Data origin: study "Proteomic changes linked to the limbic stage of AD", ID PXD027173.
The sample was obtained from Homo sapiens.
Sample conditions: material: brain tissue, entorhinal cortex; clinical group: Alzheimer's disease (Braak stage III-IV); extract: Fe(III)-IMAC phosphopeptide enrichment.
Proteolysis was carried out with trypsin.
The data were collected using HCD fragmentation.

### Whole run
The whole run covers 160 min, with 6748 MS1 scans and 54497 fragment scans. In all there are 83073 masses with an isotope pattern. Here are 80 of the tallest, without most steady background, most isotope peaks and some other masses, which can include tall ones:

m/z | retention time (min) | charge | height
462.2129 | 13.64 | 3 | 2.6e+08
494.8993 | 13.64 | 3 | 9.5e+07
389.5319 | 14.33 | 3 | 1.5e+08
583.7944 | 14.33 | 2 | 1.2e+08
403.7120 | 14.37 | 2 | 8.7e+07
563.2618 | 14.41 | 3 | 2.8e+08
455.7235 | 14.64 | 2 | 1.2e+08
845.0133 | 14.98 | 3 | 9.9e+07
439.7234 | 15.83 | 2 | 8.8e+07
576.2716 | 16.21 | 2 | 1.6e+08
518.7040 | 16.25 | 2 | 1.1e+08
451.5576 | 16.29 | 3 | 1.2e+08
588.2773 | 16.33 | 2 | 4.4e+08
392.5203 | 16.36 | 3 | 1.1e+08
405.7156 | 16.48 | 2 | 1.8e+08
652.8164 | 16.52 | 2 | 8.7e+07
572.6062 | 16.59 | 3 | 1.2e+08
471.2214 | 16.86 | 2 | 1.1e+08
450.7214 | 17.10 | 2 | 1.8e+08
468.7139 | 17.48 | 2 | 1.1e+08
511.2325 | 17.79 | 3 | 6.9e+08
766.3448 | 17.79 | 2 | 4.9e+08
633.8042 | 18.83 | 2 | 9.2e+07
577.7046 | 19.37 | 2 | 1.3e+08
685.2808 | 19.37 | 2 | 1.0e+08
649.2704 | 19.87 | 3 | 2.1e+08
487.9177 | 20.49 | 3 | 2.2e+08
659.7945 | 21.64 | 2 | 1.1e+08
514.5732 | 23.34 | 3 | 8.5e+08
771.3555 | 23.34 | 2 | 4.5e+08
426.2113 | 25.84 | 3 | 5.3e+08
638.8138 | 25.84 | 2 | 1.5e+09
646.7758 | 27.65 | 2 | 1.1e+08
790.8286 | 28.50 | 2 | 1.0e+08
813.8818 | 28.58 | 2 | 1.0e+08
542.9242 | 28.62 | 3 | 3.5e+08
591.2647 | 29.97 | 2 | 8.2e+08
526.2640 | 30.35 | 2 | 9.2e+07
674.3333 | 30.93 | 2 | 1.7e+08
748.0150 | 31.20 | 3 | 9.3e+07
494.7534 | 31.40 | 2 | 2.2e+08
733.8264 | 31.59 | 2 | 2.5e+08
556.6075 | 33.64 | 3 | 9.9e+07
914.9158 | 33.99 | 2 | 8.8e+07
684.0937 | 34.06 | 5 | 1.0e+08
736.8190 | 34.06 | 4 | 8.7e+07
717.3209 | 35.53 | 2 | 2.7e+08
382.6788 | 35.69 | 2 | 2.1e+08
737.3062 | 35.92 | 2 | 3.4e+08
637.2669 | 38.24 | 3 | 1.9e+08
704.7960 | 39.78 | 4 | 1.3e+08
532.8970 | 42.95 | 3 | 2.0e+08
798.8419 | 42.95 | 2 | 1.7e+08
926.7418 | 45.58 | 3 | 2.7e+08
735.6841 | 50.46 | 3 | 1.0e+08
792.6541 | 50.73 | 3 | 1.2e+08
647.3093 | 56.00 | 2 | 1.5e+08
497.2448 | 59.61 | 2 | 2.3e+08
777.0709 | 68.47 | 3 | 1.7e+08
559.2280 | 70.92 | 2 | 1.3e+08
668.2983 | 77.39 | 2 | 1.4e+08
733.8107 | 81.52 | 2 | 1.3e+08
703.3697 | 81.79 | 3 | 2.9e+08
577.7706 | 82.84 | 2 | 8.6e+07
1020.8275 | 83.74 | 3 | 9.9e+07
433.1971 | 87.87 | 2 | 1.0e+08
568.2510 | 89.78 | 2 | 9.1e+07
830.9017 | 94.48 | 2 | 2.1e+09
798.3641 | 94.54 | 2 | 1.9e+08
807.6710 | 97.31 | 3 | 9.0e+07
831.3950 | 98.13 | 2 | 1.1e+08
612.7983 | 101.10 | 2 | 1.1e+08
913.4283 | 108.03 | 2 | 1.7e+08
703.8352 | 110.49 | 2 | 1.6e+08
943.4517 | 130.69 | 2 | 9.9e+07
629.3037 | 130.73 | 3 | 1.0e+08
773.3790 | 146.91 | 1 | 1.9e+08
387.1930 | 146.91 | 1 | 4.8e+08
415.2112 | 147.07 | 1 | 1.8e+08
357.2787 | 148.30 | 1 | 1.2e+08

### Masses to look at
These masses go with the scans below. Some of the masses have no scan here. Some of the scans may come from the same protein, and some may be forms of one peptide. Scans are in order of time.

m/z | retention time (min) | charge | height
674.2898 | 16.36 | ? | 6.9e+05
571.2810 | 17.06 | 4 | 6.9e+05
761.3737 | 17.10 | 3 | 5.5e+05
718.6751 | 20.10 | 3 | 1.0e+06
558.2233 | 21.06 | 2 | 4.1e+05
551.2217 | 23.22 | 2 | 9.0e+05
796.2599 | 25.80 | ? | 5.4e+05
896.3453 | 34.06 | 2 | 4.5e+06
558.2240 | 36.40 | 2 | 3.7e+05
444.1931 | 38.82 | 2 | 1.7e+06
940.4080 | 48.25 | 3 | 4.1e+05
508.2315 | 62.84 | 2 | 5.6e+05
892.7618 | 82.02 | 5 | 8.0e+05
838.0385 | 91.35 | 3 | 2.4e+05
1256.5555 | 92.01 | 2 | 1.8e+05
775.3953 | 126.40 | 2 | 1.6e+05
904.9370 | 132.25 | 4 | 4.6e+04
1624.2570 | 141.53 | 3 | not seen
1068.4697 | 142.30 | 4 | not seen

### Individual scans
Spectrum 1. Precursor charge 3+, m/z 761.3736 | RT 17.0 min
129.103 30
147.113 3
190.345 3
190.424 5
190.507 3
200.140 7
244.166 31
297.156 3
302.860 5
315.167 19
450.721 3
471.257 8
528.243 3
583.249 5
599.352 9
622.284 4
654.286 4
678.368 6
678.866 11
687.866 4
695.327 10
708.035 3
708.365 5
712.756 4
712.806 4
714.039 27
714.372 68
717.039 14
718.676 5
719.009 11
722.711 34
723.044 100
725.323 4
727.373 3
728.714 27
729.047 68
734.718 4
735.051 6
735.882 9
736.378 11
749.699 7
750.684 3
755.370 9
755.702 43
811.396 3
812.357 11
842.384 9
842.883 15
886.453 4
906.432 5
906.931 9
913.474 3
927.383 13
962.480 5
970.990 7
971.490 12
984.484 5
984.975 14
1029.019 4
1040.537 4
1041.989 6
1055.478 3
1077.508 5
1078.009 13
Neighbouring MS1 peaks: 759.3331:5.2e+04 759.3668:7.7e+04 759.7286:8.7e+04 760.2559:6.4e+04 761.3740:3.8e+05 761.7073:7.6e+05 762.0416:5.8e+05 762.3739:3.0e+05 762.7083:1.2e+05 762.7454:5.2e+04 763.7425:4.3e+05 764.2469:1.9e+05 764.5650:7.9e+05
Sequence: KADGVKPQTNSTKN[Deamidated]SAAATS[Phospho]PK (probable)
Source protein: Calcium/calmodulin-dependent protein kinase type II subunit beta (CAMK2B, Q13554)
Assigned peaks:
129.103,y1-H2O
147.113,y1
200.140,b2
244.166,y2
297.156,b3-H2O
315.167,b3
471.257,b5
528.243,y10++
583.249,y5
599.352,b6
622.284,y12++
654.286,y6
678.368,b13++
714.372,y8-H3PO4
718.676,y21+++
719.009,y21+++ isotope
725.323,y7
727.373,b14-NH3++
728.714,p-H3PO4+++
729.047,p-H3PO4+++ isotope
735.882,b14++
736.378,b14++ isotope
755.370,p-H2O+++
755.702,p-NH3+++
812.357,y8
842.384,y16++
842.883,y16++ isotope
906.432,y17++
906.931,y17++ isotope
927.383,y9
970.990,b20-H3PO4++
971.490,b20-H3PO4++ isotope
984.484,y19++
1041.989,y20++
1055.478,y10
1077.508,y21++

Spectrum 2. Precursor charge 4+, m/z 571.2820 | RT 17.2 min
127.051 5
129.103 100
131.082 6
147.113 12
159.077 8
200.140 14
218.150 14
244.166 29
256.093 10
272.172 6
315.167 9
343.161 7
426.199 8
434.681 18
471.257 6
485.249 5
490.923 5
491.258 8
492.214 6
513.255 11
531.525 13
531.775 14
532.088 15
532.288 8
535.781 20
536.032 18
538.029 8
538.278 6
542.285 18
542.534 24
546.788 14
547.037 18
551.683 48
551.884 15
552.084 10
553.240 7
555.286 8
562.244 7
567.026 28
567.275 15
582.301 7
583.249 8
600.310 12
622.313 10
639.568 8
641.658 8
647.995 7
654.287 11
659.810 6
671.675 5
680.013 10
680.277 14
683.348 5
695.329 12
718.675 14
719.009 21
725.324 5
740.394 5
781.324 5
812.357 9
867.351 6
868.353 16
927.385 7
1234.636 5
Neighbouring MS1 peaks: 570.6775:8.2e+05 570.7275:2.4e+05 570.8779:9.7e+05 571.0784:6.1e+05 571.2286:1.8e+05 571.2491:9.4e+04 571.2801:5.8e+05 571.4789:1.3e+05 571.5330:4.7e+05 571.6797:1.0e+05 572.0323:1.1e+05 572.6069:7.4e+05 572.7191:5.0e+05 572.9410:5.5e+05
The same neutral mass as scan 1, at another charge and at about the same time. A modification may sit on another residue here, which would move the fragments between the two sites. Recurring here: that scan's y1, y2, y5, y6, y7, y8, y9 and y21+++.
Sequence: KADGVKPQTNSTKN[Deamidated]SAAAT[Phospho]SPK (likely); else KADGVKPQTN[Deamidated]STKNSAAAT[Phospho]SPK (unlikely)
Source protein: Calcium/calmodulin-dependent protein kinase type II subunit beta (CAMK2B, Q13554), if the peptide is right
Assigned peaks, taking the likeliest candidate:
129.103,y1-H2O
147.113,y1
200.140,b2
244.166,y2
315.167,b3
343.161,ADGV internal
471.257,b5
490.923,b14+++
491.258,b14+++ isotope
546.788,p-H3PO4++++
547.037,p-H3PO4++++ isotope
555.286,b11-NH3++
567.026,p-NH3++++
567.275,p-NH3++++ isotope
583.249,y5
654.287,y6
718.675,y21+++
719.009,y21+++ isotope
725.324,y7
812.357,y8
927.385,y9

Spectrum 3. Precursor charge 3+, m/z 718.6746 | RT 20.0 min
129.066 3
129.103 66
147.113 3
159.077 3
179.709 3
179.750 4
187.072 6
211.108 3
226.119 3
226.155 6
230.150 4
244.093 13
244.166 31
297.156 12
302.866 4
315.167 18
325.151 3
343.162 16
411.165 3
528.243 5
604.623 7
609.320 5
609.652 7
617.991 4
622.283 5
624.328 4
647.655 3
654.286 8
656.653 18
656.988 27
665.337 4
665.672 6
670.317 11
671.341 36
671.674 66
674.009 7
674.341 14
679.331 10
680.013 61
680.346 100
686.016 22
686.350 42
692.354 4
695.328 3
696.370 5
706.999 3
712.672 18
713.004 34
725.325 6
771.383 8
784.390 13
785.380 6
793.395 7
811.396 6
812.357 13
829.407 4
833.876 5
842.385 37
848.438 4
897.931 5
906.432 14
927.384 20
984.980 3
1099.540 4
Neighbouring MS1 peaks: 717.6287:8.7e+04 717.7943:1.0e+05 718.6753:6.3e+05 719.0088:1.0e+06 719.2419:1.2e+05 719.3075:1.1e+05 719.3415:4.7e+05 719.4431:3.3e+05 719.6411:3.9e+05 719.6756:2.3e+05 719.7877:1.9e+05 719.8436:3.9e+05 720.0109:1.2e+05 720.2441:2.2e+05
Relative to scan 1, the neutral mass is about 128.10 Da lighter. Shared peaks include that scan's y6, y7, y8, y9, y10++, y12++, y16++ and y17++. Shifted by that mass: that scan's b3 to 187.072 (b2 here), b5 to 343.162 (b4 here).
Sequence: ADGVKPQTNSTKN[Deamidated]SAAATS[Phospho]PK (probable)
Source protein: Calcium/calmodulin-dependent protein kinase type II subunit beta (CAMK2B, Q13554)
Assigned peaks:
129.103,y1-H2O
147.113,y1
159.077,a2
187.072,b2
226.155,y2-H2O
244.093,b3
244.166,y2
315.167,a4
325.151,b4-H2O
343.162,b4
411.165,y3
528.243,y10++
622.283,y12++
654.286,y6
656.653,y19+++
656.988,y19+++ isotope
686.016,p-H3PO4+++
686.350,p-H3PO4+++ isotope
696.370,b7
712.672,p-H2O+++
713.004,p-NH3+++
725.325,y7
793.395,y16-H3PO4++
812.357,y8
829.407,y9-H3PO4
833.876,y16-NH3++
842.385,y16++
906.432,y17++
927.384,y9
1099.540,b11

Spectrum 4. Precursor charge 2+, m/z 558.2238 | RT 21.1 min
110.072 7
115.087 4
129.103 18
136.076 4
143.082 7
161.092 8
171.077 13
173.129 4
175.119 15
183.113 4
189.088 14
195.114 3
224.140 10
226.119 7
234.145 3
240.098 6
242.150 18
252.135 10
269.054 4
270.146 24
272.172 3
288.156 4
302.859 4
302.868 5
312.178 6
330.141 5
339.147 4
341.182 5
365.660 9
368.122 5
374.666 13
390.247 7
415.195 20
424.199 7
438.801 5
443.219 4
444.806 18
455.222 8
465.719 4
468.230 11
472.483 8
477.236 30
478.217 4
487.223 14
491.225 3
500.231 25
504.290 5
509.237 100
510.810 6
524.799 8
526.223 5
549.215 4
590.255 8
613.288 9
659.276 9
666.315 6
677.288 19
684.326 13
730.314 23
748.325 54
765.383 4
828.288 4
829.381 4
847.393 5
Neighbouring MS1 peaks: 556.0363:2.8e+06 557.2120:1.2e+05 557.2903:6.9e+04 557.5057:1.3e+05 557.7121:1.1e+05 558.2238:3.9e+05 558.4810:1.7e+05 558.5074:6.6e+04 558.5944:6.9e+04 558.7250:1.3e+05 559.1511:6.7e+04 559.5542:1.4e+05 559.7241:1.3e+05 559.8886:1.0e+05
Sequence: ST[Phospho]VASM[Oxidation]MHR (probable); else S[Phospho]TVASM[Oxidation]MHR (unlikely)
These differ only in where the modification sits.
Source protein: Calcium/calmodulin-dependent protein kinase type II subunit beta (CAMK2B, Q13554) (or a close relative)
Assigned peaks, taking the likeliest candidate:
110.072,immonium H
171.077,b2-H3PO4
175.119,y1
269.054,b2
270.146,b3-H3PO4
312.178,y2
330.141,y5-H2O++
339.147,y5++
341.182,b4-H3PO4
365.660,y6-H2O++
368.122,b3
374.666,y6++
415.195,y7-H2O++
424.199,y7++
443.219,y3
465.719,y8-H3PO4++
509.237,p-H3PO4++
526.223,p-CH4SO++
549.215,p-H2O++
590.255,y4
613.288,y5-CH4SO
659.276,y5-H2O
677.288,y5
684.326,y6-CH4SO
730.314,y6-H2O
748.325,y6
829.381,y7-H2O
847.393,y7

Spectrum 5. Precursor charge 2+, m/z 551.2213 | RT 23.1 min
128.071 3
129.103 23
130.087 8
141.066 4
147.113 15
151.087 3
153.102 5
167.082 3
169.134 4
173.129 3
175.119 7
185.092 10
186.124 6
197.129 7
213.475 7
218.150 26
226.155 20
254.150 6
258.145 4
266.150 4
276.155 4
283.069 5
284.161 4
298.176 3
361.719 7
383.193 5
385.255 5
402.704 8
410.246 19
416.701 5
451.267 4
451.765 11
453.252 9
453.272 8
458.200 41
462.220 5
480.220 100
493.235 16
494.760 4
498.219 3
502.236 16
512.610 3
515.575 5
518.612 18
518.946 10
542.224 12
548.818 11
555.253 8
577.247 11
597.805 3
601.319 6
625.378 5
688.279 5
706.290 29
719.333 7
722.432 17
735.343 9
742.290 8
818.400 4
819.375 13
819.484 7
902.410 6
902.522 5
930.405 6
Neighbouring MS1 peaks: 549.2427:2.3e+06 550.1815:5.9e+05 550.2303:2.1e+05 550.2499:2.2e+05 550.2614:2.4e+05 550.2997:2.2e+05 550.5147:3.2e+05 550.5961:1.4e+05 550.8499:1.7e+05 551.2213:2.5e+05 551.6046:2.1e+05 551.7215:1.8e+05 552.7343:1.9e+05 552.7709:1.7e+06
Sequence: TT[Phospho]IEDEDAK (likely); else T[Phospho]TIEDEDAK (unlikely)
These differ only in where the modification sits.
Source protein: Calcium/calmodulin-dependent protein kinase type II subunit beta (CAMK2B, Q13554)
Assigned peaks, taking the likeliest candidate:
129.103,y1-H2O
130.087,y1-NH3
147.113,y1
185.092,b2-H3PO4
218.150,y2
283.069,b2
298.176,b3-H3PO4
462.220,y4
502.236,p-H3PO4++
577.247,y5
688.279,y6-H2O
706.290,y6
819.375,y7
902.410,y8-H3PO4

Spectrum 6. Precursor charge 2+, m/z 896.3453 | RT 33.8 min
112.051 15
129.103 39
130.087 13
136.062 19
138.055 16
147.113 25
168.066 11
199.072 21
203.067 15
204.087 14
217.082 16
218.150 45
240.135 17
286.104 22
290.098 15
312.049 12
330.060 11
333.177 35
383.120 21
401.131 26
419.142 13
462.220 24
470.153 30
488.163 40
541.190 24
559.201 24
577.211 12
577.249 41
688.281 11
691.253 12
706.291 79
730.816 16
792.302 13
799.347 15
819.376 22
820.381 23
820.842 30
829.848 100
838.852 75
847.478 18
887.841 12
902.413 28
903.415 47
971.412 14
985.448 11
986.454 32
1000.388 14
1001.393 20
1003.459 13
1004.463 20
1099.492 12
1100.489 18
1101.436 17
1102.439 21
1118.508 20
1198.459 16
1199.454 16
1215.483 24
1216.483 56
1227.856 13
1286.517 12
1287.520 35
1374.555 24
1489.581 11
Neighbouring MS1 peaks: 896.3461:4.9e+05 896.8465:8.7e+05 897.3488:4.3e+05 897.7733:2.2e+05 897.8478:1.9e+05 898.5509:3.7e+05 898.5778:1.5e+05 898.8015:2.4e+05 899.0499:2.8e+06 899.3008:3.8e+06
Sequence: ESSDSANTT[Phospho]IEDEDAK (confident)
Source protein: Calcium/calmodulin-dependent protein kinase type II subunit beta (CAMK2B, Q13554)
Assigned peaks:
129.103,y1-H2O
130.087,y1-NH3
147.113,y1
199.072,b2-H2O
203.067,SD internal
217.082,b2
218.150,y2
286.104,b3-H2O
290.098,SSD internal
333.177,y3
401.131,b4-H2O
419.142,b4
462.220,y4
488.163,b5-H2O
559.201,b6-H2O
577.211,b6
577.249,y5
688.281,y6-H2O
691.253,b7
706.291,y6
792.302,b8
819.376,y7
902.413,y8-H3PO4
1000.388,y8
1003.459,y9-H3PO4
1101.436,y9
1102.439,y9 isotope
1198.459,y10-NH3
1199.454,y10-NH3 isotope
1215.483,y10
1286.517,y11

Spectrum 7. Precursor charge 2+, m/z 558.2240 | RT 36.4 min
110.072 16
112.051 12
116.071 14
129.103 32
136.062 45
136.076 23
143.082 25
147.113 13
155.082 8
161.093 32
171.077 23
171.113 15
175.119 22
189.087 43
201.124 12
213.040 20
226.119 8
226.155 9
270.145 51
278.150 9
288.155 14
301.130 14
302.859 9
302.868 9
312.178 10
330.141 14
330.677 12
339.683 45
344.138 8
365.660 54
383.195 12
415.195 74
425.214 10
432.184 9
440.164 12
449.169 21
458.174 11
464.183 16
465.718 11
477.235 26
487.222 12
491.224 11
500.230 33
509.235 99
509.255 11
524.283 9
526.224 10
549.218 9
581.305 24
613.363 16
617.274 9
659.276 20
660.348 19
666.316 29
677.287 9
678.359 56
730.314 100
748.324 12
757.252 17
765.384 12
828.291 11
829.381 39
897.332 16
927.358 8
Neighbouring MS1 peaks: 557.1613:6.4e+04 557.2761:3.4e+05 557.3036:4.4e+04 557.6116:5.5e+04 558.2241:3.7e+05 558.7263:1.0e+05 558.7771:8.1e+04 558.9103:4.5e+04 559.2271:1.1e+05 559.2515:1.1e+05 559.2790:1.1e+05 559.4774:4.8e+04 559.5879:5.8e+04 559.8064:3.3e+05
Sequence: STVAS[Phospho]MM[Oxidation]HR (possible); else STVAS[Phospho]M[Oxidation]MHR (possible)
These differ only in where the modification sits.
Source protein: Calcium/calmodulin-dependent protein kinase type II subunit beta (CAMK2B, Q13554) (or a close relative)
Assigned peaks, taking the likeliest candidate:
110.072,immonium H
161.093,a2
171.077,b2-H2O
171.113,VA internal
175.119,y1
189.087,b2
201.124,TV internal
270.145,b3-H2O
288.155,b3
312.178,y2
330.141,y5-H3PO4++
365.660,y6-H3PO4++
415.195,y7-H3PO4++
432.184,y7-CH4SO++
464.183,y7++
465.718,y8-H3PO4++
509.235,p-H3PO4++
526.224,p-CH4SO++
549.218,p-H2O++
659.276,y5-H3PO4
730.314,y6-H3PO4
757.252,y5
828.291,y6
829.381,y7-H3PO4
927.358,y7

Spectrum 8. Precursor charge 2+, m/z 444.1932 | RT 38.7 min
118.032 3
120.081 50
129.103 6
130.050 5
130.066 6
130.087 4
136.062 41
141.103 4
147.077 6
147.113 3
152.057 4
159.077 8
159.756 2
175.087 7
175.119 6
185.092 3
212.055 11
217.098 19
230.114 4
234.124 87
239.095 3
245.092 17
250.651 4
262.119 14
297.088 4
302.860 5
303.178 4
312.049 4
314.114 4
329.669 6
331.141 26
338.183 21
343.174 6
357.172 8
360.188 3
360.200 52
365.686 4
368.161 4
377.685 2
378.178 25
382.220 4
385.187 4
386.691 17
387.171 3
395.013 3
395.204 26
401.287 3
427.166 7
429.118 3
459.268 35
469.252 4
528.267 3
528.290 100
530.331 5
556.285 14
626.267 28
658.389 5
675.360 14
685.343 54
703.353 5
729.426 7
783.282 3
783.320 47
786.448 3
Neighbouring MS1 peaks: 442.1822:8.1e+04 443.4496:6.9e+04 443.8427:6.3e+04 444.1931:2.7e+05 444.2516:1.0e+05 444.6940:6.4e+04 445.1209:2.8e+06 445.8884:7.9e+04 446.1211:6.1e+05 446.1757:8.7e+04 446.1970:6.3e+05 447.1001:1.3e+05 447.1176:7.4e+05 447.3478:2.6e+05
Sequence: NFS[Phospho]VGRQ (confident)
Source protein: Calcium/calmodulin-dependent protein kinase type II subunit beta (CAMK2B, Q13554) (or a close relative)
Assigned peaks:
120.081,immonium F
130.050,y1-NH3
147.077,y1
234.124,a2
245.092,b2-NH3
262.119,b2
303.178,y2
331.141,b3-H3PO4
338.183,y6-H3PO4++
343.174,y3-NH3
360.200,y3
387.171,y6++
395.204,p-H3PO4++
429.118,b3
459.268,y4
528.290,y5-H3PO4
626.267,y5
675.360,y6-H3PO4

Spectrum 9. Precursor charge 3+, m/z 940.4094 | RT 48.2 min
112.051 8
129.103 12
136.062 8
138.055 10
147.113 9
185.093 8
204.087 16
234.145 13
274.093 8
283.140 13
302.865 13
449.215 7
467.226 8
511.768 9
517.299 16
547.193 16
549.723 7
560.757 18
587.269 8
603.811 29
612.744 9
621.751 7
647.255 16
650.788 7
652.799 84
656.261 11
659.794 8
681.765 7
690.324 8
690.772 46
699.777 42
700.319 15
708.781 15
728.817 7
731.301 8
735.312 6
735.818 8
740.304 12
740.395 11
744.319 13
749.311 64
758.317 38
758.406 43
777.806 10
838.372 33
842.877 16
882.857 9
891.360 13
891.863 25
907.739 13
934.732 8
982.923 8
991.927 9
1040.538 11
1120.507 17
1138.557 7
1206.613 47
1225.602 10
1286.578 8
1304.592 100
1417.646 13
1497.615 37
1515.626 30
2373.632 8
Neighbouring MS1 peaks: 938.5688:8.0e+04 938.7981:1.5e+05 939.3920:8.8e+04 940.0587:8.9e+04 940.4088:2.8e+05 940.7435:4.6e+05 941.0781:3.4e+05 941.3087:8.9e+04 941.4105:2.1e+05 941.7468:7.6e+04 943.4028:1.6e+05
Sequence: GSHVHS[Phospho]GPTSAGSSSVPSPGQPGS[Phospho]PSVSK (unlikely); else GS[Phospho]HVHSGPTSAGSSSVPSPGQPGS[Phospho]PSVSK (unlikely); else GSHVHSGPTS[Phospho]AGSSSVPSPGQPGS[Phospho]PSVSK (unlikely); else GSHVHSGPT[Phospho]SAGSSSVPSPGQPGS[Phospho]PSVSK (unlikely)
These differ only in where the modification sits.
Source protein: Protein piccolo (PCLO, Q9Y6V0), if the peptide is right
Assigned peaks, taking the likeliest candidate:
129.103,y1-H2O
147.113,y1
185.093,PS internal
234.145,y2
283.140,PGQ internal
467.226,PSPGQ internal
511.768,y11-H3PO4++
517.299,y5
549.723,b11++
560.757,y11++
587.269,b6-H3PO4
603.811,y13-H3PO4++
612.744,b13-H2O++
621.751,b13++
652.799,y13++
656.261,b14-H2O++
659.794,b15-H3PO4++
699.777,b15-H2O++
708.781,b15++
740.395,y8-H3PO4
749.311,b16-H2O++
758.317,b16++
838.372,y8
934.732,p-NH3+++
1120.507,y11
1206.613,y13-H3PO4
1286.578,y13-H2O
1304.592,y13
1417.646,b16-H3PO4
1497.615,b16-H2O
1515.626,b16

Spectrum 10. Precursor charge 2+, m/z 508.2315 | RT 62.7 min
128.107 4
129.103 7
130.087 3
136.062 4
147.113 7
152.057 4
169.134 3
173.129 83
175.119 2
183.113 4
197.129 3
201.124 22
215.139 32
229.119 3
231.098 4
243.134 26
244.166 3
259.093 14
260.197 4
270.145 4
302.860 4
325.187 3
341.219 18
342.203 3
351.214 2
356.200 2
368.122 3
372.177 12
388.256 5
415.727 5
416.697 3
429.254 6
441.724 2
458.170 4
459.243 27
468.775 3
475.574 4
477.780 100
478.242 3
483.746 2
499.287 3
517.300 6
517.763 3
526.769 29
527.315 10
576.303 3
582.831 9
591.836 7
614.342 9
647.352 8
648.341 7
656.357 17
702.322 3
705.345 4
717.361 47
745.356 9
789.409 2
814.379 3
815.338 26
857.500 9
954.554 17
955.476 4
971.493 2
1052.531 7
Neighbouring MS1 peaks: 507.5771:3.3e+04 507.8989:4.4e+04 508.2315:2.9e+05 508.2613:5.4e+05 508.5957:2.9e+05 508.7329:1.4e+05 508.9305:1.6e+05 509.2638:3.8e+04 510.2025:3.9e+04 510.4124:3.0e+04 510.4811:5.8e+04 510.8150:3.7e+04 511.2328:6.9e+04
Sequence: SIS[Phospho]MEQLK (confident)
Source protein: Protein piccolo (PCLO, Q9Y6V0)
Assigned peaks:
129.103,y1-H2O
130.087,y1-NH3
147.113,y1
173.129,a2
183.113,b2-H2O
201.124,b2
260.197,y2
270.145,b3-H3PO4
368.122,b3
388.256,y3
415.727,y7-H3PO4++
459.243,p-H3PO4++
499.287,y4-H2O
517.300,y4
648.341,y5
717.361,y6-H3PO4
815.338,y6

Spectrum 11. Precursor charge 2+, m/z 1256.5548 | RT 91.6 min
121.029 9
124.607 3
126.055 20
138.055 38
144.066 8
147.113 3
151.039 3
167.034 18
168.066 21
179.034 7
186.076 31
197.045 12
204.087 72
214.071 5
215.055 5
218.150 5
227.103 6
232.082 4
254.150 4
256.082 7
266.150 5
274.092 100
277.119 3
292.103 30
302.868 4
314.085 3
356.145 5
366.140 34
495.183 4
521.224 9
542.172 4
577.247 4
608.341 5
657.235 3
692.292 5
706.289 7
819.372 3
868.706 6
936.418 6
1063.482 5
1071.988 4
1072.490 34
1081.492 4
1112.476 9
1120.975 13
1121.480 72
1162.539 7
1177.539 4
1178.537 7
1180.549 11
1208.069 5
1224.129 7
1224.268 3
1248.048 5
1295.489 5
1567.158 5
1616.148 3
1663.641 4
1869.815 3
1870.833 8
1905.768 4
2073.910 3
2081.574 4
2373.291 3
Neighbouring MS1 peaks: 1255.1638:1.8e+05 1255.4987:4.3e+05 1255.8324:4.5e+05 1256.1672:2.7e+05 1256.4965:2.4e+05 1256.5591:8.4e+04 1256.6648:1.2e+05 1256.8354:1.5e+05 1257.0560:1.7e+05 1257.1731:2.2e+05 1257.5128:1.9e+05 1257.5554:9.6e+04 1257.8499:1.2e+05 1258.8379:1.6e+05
Sequence: GTLPPAALESSDSANTT[Phospho]IEDEDAK (possible); else GTLPPAALESSDSANT[Phospho]TIEDEDAK (unlikely); else GTLPPAALESSDS[Phospho]ANTTIEDEDAK (unlikely)
These differ only in where the modification sits.
Source protein: a variant or close relative of Calcium/calmodulin-dependent protein kinase type II subunit beta (CAMK2B, Q13554)
Assigned peaks, taking the likeliest candidate:
147.113,y1
218.150,y2
254.150,b3-H2O
577.247,y5
608.341,b7
706.289,y6
819.372,y7
1071.988,y21-H3PO4++
1120.975,y21++
1248.048,p-NH3++

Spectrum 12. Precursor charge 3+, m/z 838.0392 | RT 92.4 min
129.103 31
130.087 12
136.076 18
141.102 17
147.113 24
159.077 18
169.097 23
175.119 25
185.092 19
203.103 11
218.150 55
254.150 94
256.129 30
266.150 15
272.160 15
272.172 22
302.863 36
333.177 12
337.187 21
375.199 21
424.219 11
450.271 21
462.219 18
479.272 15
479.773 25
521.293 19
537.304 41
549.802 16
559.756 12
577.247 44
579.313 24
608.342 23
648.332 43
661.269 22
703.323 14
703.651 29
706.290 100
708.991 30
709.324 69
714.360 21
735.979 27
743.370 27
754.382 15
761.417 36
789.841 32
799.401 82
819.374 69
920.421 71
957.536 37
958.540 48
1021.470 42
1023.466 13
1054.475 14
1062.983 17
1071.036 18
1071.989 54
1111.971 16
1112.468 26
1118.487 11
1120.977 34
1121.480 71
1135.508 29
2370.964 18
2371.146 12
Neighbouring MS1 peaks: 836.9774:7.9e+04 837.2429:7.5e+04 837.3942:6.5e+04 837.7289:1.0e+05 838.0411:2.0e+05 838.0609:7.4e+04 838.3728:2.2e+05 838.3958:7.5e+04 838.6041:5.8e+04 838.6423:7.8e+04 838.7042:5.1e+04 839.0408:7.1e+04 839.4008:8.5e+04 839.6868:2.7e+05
Sequence: GTLPPAALES[Phospho]SDSANTTIEDEDAK (unlikely); else GTLPPAALESS[Phospho]DSANTTIEDEDAK (unlikely); else GTLPPAALESSDS[Phospho]ANTTIEDEDAK (unlikely)
These differ only in where the modification sits.
Source protein: a variant or close relative of Calcium/calmodulin-dependent protein kinase type II subunit beta (CAMK2B, Q13554)
Assigned peaks, taking the likeliest candidate:
129.103,y1-H2O
130.087,y1-NH3
141.102,PA-CO internal
147.113,y1
159.077,b2
169.097,PA internal
185.092,TT-H2O internal
203.103,TT internal
218.150,y2
254.150,b3-H2O
266.150,PPA internal
272.160,b3
333.177,y3
337.187,PPAA internal
450.271,PPAAL internal
462.219,y4
537.304,b6
577.247,y5
579.313,PPAALE internal
608.342,b7
706.290,y6
819.374,y7
920.421,y8
1021.470,y9
1023.466,y20-H3PO4++
1071.989,y21-H3PO4++
1111.971,y21-H2O++
1112.468,y21-NH3++
1118.487,y10-NH3
1120.977,y21++
1121.480,y21++ isotope
1135.508,y10

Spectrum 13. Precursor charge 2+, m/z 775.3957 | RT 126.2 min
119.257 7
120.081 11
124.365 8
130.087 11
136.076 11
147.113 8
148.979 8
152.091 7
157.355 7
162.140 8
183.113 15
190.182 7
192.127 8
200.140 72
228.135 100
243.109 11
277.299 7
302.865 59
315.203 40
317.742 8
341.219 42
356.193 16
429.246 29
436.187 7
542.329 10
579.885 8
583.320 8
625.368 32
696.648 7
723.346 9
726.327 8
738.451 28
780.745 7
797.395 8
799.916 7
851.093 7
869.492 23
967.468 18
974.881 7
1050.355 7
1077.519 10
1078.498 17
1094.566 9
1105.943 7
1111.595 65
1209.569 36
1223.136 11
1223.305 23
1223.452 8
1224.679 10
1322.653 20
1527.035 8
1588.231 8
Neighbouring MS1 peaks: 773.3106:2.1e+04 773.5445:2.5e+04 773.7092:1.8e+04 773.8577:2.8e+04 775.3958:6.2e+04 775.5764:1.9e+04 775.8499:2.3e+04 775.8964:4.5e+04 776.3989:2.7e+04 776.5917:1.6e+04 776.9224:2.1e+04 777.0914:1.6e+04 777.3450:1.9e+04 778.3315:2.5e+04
Sequence: NLINQMLT[Phospho]INPAK (confident)
Source protein: Calcium/calmodulin-dependent protein kinase type II subunit beta (CAMK2B, Q13554) (or a close relative)
Assigned peaks:
130.087,y1-NH3
147.113,y1
200.140,a2
228.135,b2
243.109,NQ internal
315.203,y3
341.219,b3
356.193,INQ internal
429.246,y4
542.329,y5
583.320,b5
625.368,y6-H3PO4
723.346,y6
738.451,y7-H3PO4
869.492,y8-H3PO4
967.468,y8
1077.519,y9-H2O
1078.498,y9-NH3
1111.595,y10-H3PO4
1209.569,y10
1224.679,y11-H3PO4
1322.653,y11

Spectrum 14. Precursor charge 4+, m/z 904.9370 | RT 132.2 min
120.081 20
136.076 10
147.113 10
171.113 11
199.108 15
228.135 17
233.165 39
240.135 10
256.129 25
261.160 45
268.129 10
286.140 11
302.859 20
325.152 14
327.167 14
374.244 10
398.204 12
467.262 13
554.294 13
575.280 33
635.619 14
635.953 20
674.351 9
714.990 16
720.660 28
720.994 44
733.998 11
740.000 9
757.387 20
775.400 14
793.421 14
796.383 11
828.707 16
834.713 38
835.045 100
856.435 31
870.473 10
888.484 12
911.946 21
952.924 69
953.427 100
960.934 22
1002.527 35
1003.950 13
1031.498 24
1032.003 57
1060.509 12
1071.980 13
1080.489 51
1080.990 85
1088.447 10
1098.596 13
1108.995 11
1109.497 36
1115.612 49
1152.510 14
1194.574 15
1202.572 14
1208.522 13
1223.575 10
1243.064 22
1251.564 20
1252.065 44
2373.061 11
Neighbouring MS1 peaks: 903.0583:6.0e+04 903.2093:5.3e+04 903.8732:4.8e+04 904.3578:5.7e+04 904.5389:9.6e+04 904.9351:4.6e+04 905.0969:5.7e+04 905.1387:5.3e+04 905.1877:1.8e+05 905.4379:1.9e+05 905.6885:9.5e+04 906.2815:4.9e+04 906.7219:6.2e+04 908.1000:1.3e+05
Sequence: LFLGDQTINLPTSGPGTPDSIEGVSQHLS[Phospho]PESSR (probable)
Source protein: Bridge-like lipid transfer protein family member 1 (BLTP1, Q2LD37)
Assigned peaks:
120.081,immonium F
171.113,LG internal
199.108,PT internal
228.135,IN internal
233.165,a2
256.129,PGT internal
261.160,b2
286.140,LGD internal
374.244,b3
575.280,y5
635.619,y17+++
635.953,y17+++ isotope
674.351,b6
720.660,y20+++
720.994,y20+++ isotope
757.387,b7-H2O
775.400,b7
834.713,y24+++
835.045,y24+++ isotope
870.473,b8-H2O
888.484,b8
952.924,y17++
953.427,y17++ isotope
1002.527,b9
1031.498,y20-H3PO4++
1032.003,y20-H3PO4++ isotope
1071.980,y20-NH3++
1080.489,y20++
1080.990,y20++ isotope
1108.995,y21++
1115.612,b10
1152.510,y22++
1202.572,y24-H3PO4++
1251.564,y24++
1252.065,y24++ isotope

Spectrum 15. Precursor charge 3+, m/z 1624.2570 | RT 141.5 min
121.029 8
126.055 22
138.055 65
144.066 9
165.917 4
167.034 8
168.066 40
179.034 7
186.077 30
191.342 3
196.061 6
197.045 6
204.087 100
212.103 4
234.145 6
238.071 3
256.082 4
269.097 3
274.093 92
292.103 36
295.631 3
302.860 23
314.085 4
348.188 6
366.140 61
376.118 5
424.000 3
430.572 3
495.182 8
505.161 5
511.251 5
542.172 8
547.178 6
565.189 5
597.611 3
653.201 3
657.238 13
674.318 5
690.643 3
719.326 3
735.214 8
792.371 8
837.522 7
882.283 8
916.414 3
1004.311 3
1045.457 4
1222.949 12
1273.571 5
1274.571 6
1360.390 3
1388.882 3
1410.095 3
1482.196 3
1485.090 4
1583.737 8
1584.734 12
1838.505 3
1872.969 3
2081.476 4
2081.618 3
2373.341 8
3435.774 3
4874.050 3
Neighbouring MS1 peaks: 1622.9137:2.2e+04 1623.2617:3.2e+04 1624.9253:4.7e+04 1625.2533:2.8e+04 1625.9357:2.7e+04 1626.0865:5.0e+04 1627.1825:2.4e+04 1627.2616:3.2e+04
Sequence: [Acetyl]-SDMEDDFMC[Carbamidomethyl]DDEEDYDLEYSEDSNS[Phospho]EPNVDLENQYYNSK (possible); else [Acetyl]-SDMEDDFMC[Carbamidomethyl]DDEEDYDLEYSEDS[Phospho]NSEPNVDLENQYYNSK (unlikely); else [Acetyl]-SDMEDDFMC[Carbamidomethyl]DDEEDYDLEYS[Phospho]EDSNSEPNVDLENQYYNSK (unlikely); else [Acetyl]-SDMEDDFMC[Carbamidomethyl]DDEEDYDLEY[Phospho]SEDSNSEPNVDLENQYYNSK (unlikely)
These differ only in where the modification sits.
Source protein: COP9 signalosome complex subunit 2 (COPS2, P61201), if the peptide is right
Assigned peaks, taking the likeliest candidate:
234.145,y2
348.188,y3
376.118,b3
505.161,b4
511.251,y4
674.318,y5
735.214,b6
792.371,y13++
882.283,b7
916.414,y7
1045.457,y8
1273.571,y10
1274.571,y10 isotope
1583.737,y13
1584.734,y13 isotope

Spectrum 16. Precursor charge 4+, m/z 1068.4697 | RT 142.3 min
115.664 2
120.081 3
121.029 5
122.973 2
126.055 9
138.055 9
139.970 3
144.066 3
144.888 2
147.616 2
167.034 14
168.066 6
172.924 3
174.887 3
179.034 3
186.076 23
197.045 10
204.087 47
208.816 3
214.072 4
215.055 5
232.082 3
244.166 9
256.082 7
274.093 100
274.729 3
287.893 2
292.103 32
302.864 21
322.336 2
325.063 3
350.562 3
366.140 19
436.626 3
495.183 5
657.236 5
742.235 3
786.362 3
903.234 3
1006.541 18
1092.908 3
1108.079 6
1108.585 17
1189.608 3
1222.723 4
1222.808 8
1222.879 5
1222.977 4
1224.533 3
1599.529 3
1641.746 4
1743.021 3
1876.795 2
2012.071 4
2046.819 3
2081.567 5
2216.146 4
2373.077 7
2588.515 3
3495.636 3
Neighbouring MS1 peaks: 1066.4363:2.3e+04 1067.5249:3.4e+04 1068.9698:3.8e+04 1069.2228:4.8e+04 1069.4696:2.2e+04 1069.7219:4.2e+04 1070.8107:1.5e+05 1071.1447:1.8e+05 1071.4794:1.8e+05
Sequence: not identified

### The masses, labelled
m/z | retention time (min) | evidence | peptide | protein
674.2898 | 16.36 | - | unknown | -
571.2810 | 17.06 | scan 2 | KADGVKPQTNSTKN[Deamidated]SAAAT[Phospho]SPK (uncertain) | CAMK2B, if the peptide is right
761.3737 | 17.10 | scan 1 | KADGVKPQTNSTKN[Deamidated]SAAATS[Phospho]PK | CAMK2B
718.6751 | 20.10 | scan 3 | ADGVKPQTNSTKN[Deamidated]SAAATS[Phospho]PK | CAMK2B
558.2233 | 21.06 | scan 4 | ST[Phospho]VASM[Oxidation]MHR (site uncertain) | CAMK2B (or a close relative)
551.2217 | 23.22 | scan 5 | TT[Phospho]IEDEDAK (site uncertain) | CAMK2B
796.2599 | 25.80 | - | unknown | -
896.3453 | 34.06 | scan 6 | ESSDSANTT[Phospho]IEDEDAK | CAMK2B
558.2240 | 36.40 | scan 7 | STVAS[Phospho]MM[Oxidation]HR (site uncertain) | CAMK2B (or a close relative)
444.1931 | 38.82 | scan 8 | NFS[Phospho]VGRQ | CAMK2B (or a close relative)
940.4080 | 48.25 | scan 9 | GSHVHS[Phospho]GPTSAGSSSVPSPGQPGS[Phospho]PSVSK (only a guess) | PCLO, if the peptide is right
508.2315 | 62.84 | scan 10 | SIS[Phospho]MEQLK | PCLO
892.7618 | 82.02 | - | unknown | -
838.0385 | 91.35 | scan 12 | GTLPPAALES[Phospho]SDSANTTIEDEDAK (site uncertain) | a variant or close relative of CAMK2B
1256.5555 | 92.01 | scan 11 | GTLPPAALESSDSANTT[Phospho]IEDEDAK (site uncertain) | a variant or close relative of CAMK2B
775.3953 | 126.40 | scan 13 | NLINQMLT[Phospho]INPAK | CAMK2B (or a close relative)
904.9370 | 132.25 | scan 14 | LFLGDQTINLPTSGPGTPDSIEGVSQHLS[Phospho]PESSR | BLTP1
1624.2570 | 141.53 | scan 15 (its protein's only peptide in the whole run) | [Acetyl]-SDMEDDFMC[Carbamidomethyl]DDEEDYDLEYSEDSNS[Phospho]EPNVDLENQYYNSK (only a guess) | COPS2, if the peptide is right (rests on one peptide)
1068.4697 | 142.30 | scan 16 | unknown | -

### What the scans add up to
- Scans 1, 3, 4, 5, 6, 7, 8, 11, 12 and 13: 8 peptides of Calcium/calmodulin-dependent protein kinase type II subunit beta (CAMK2B, Q13554) or of its close relatives. Scan 2 may belong here too.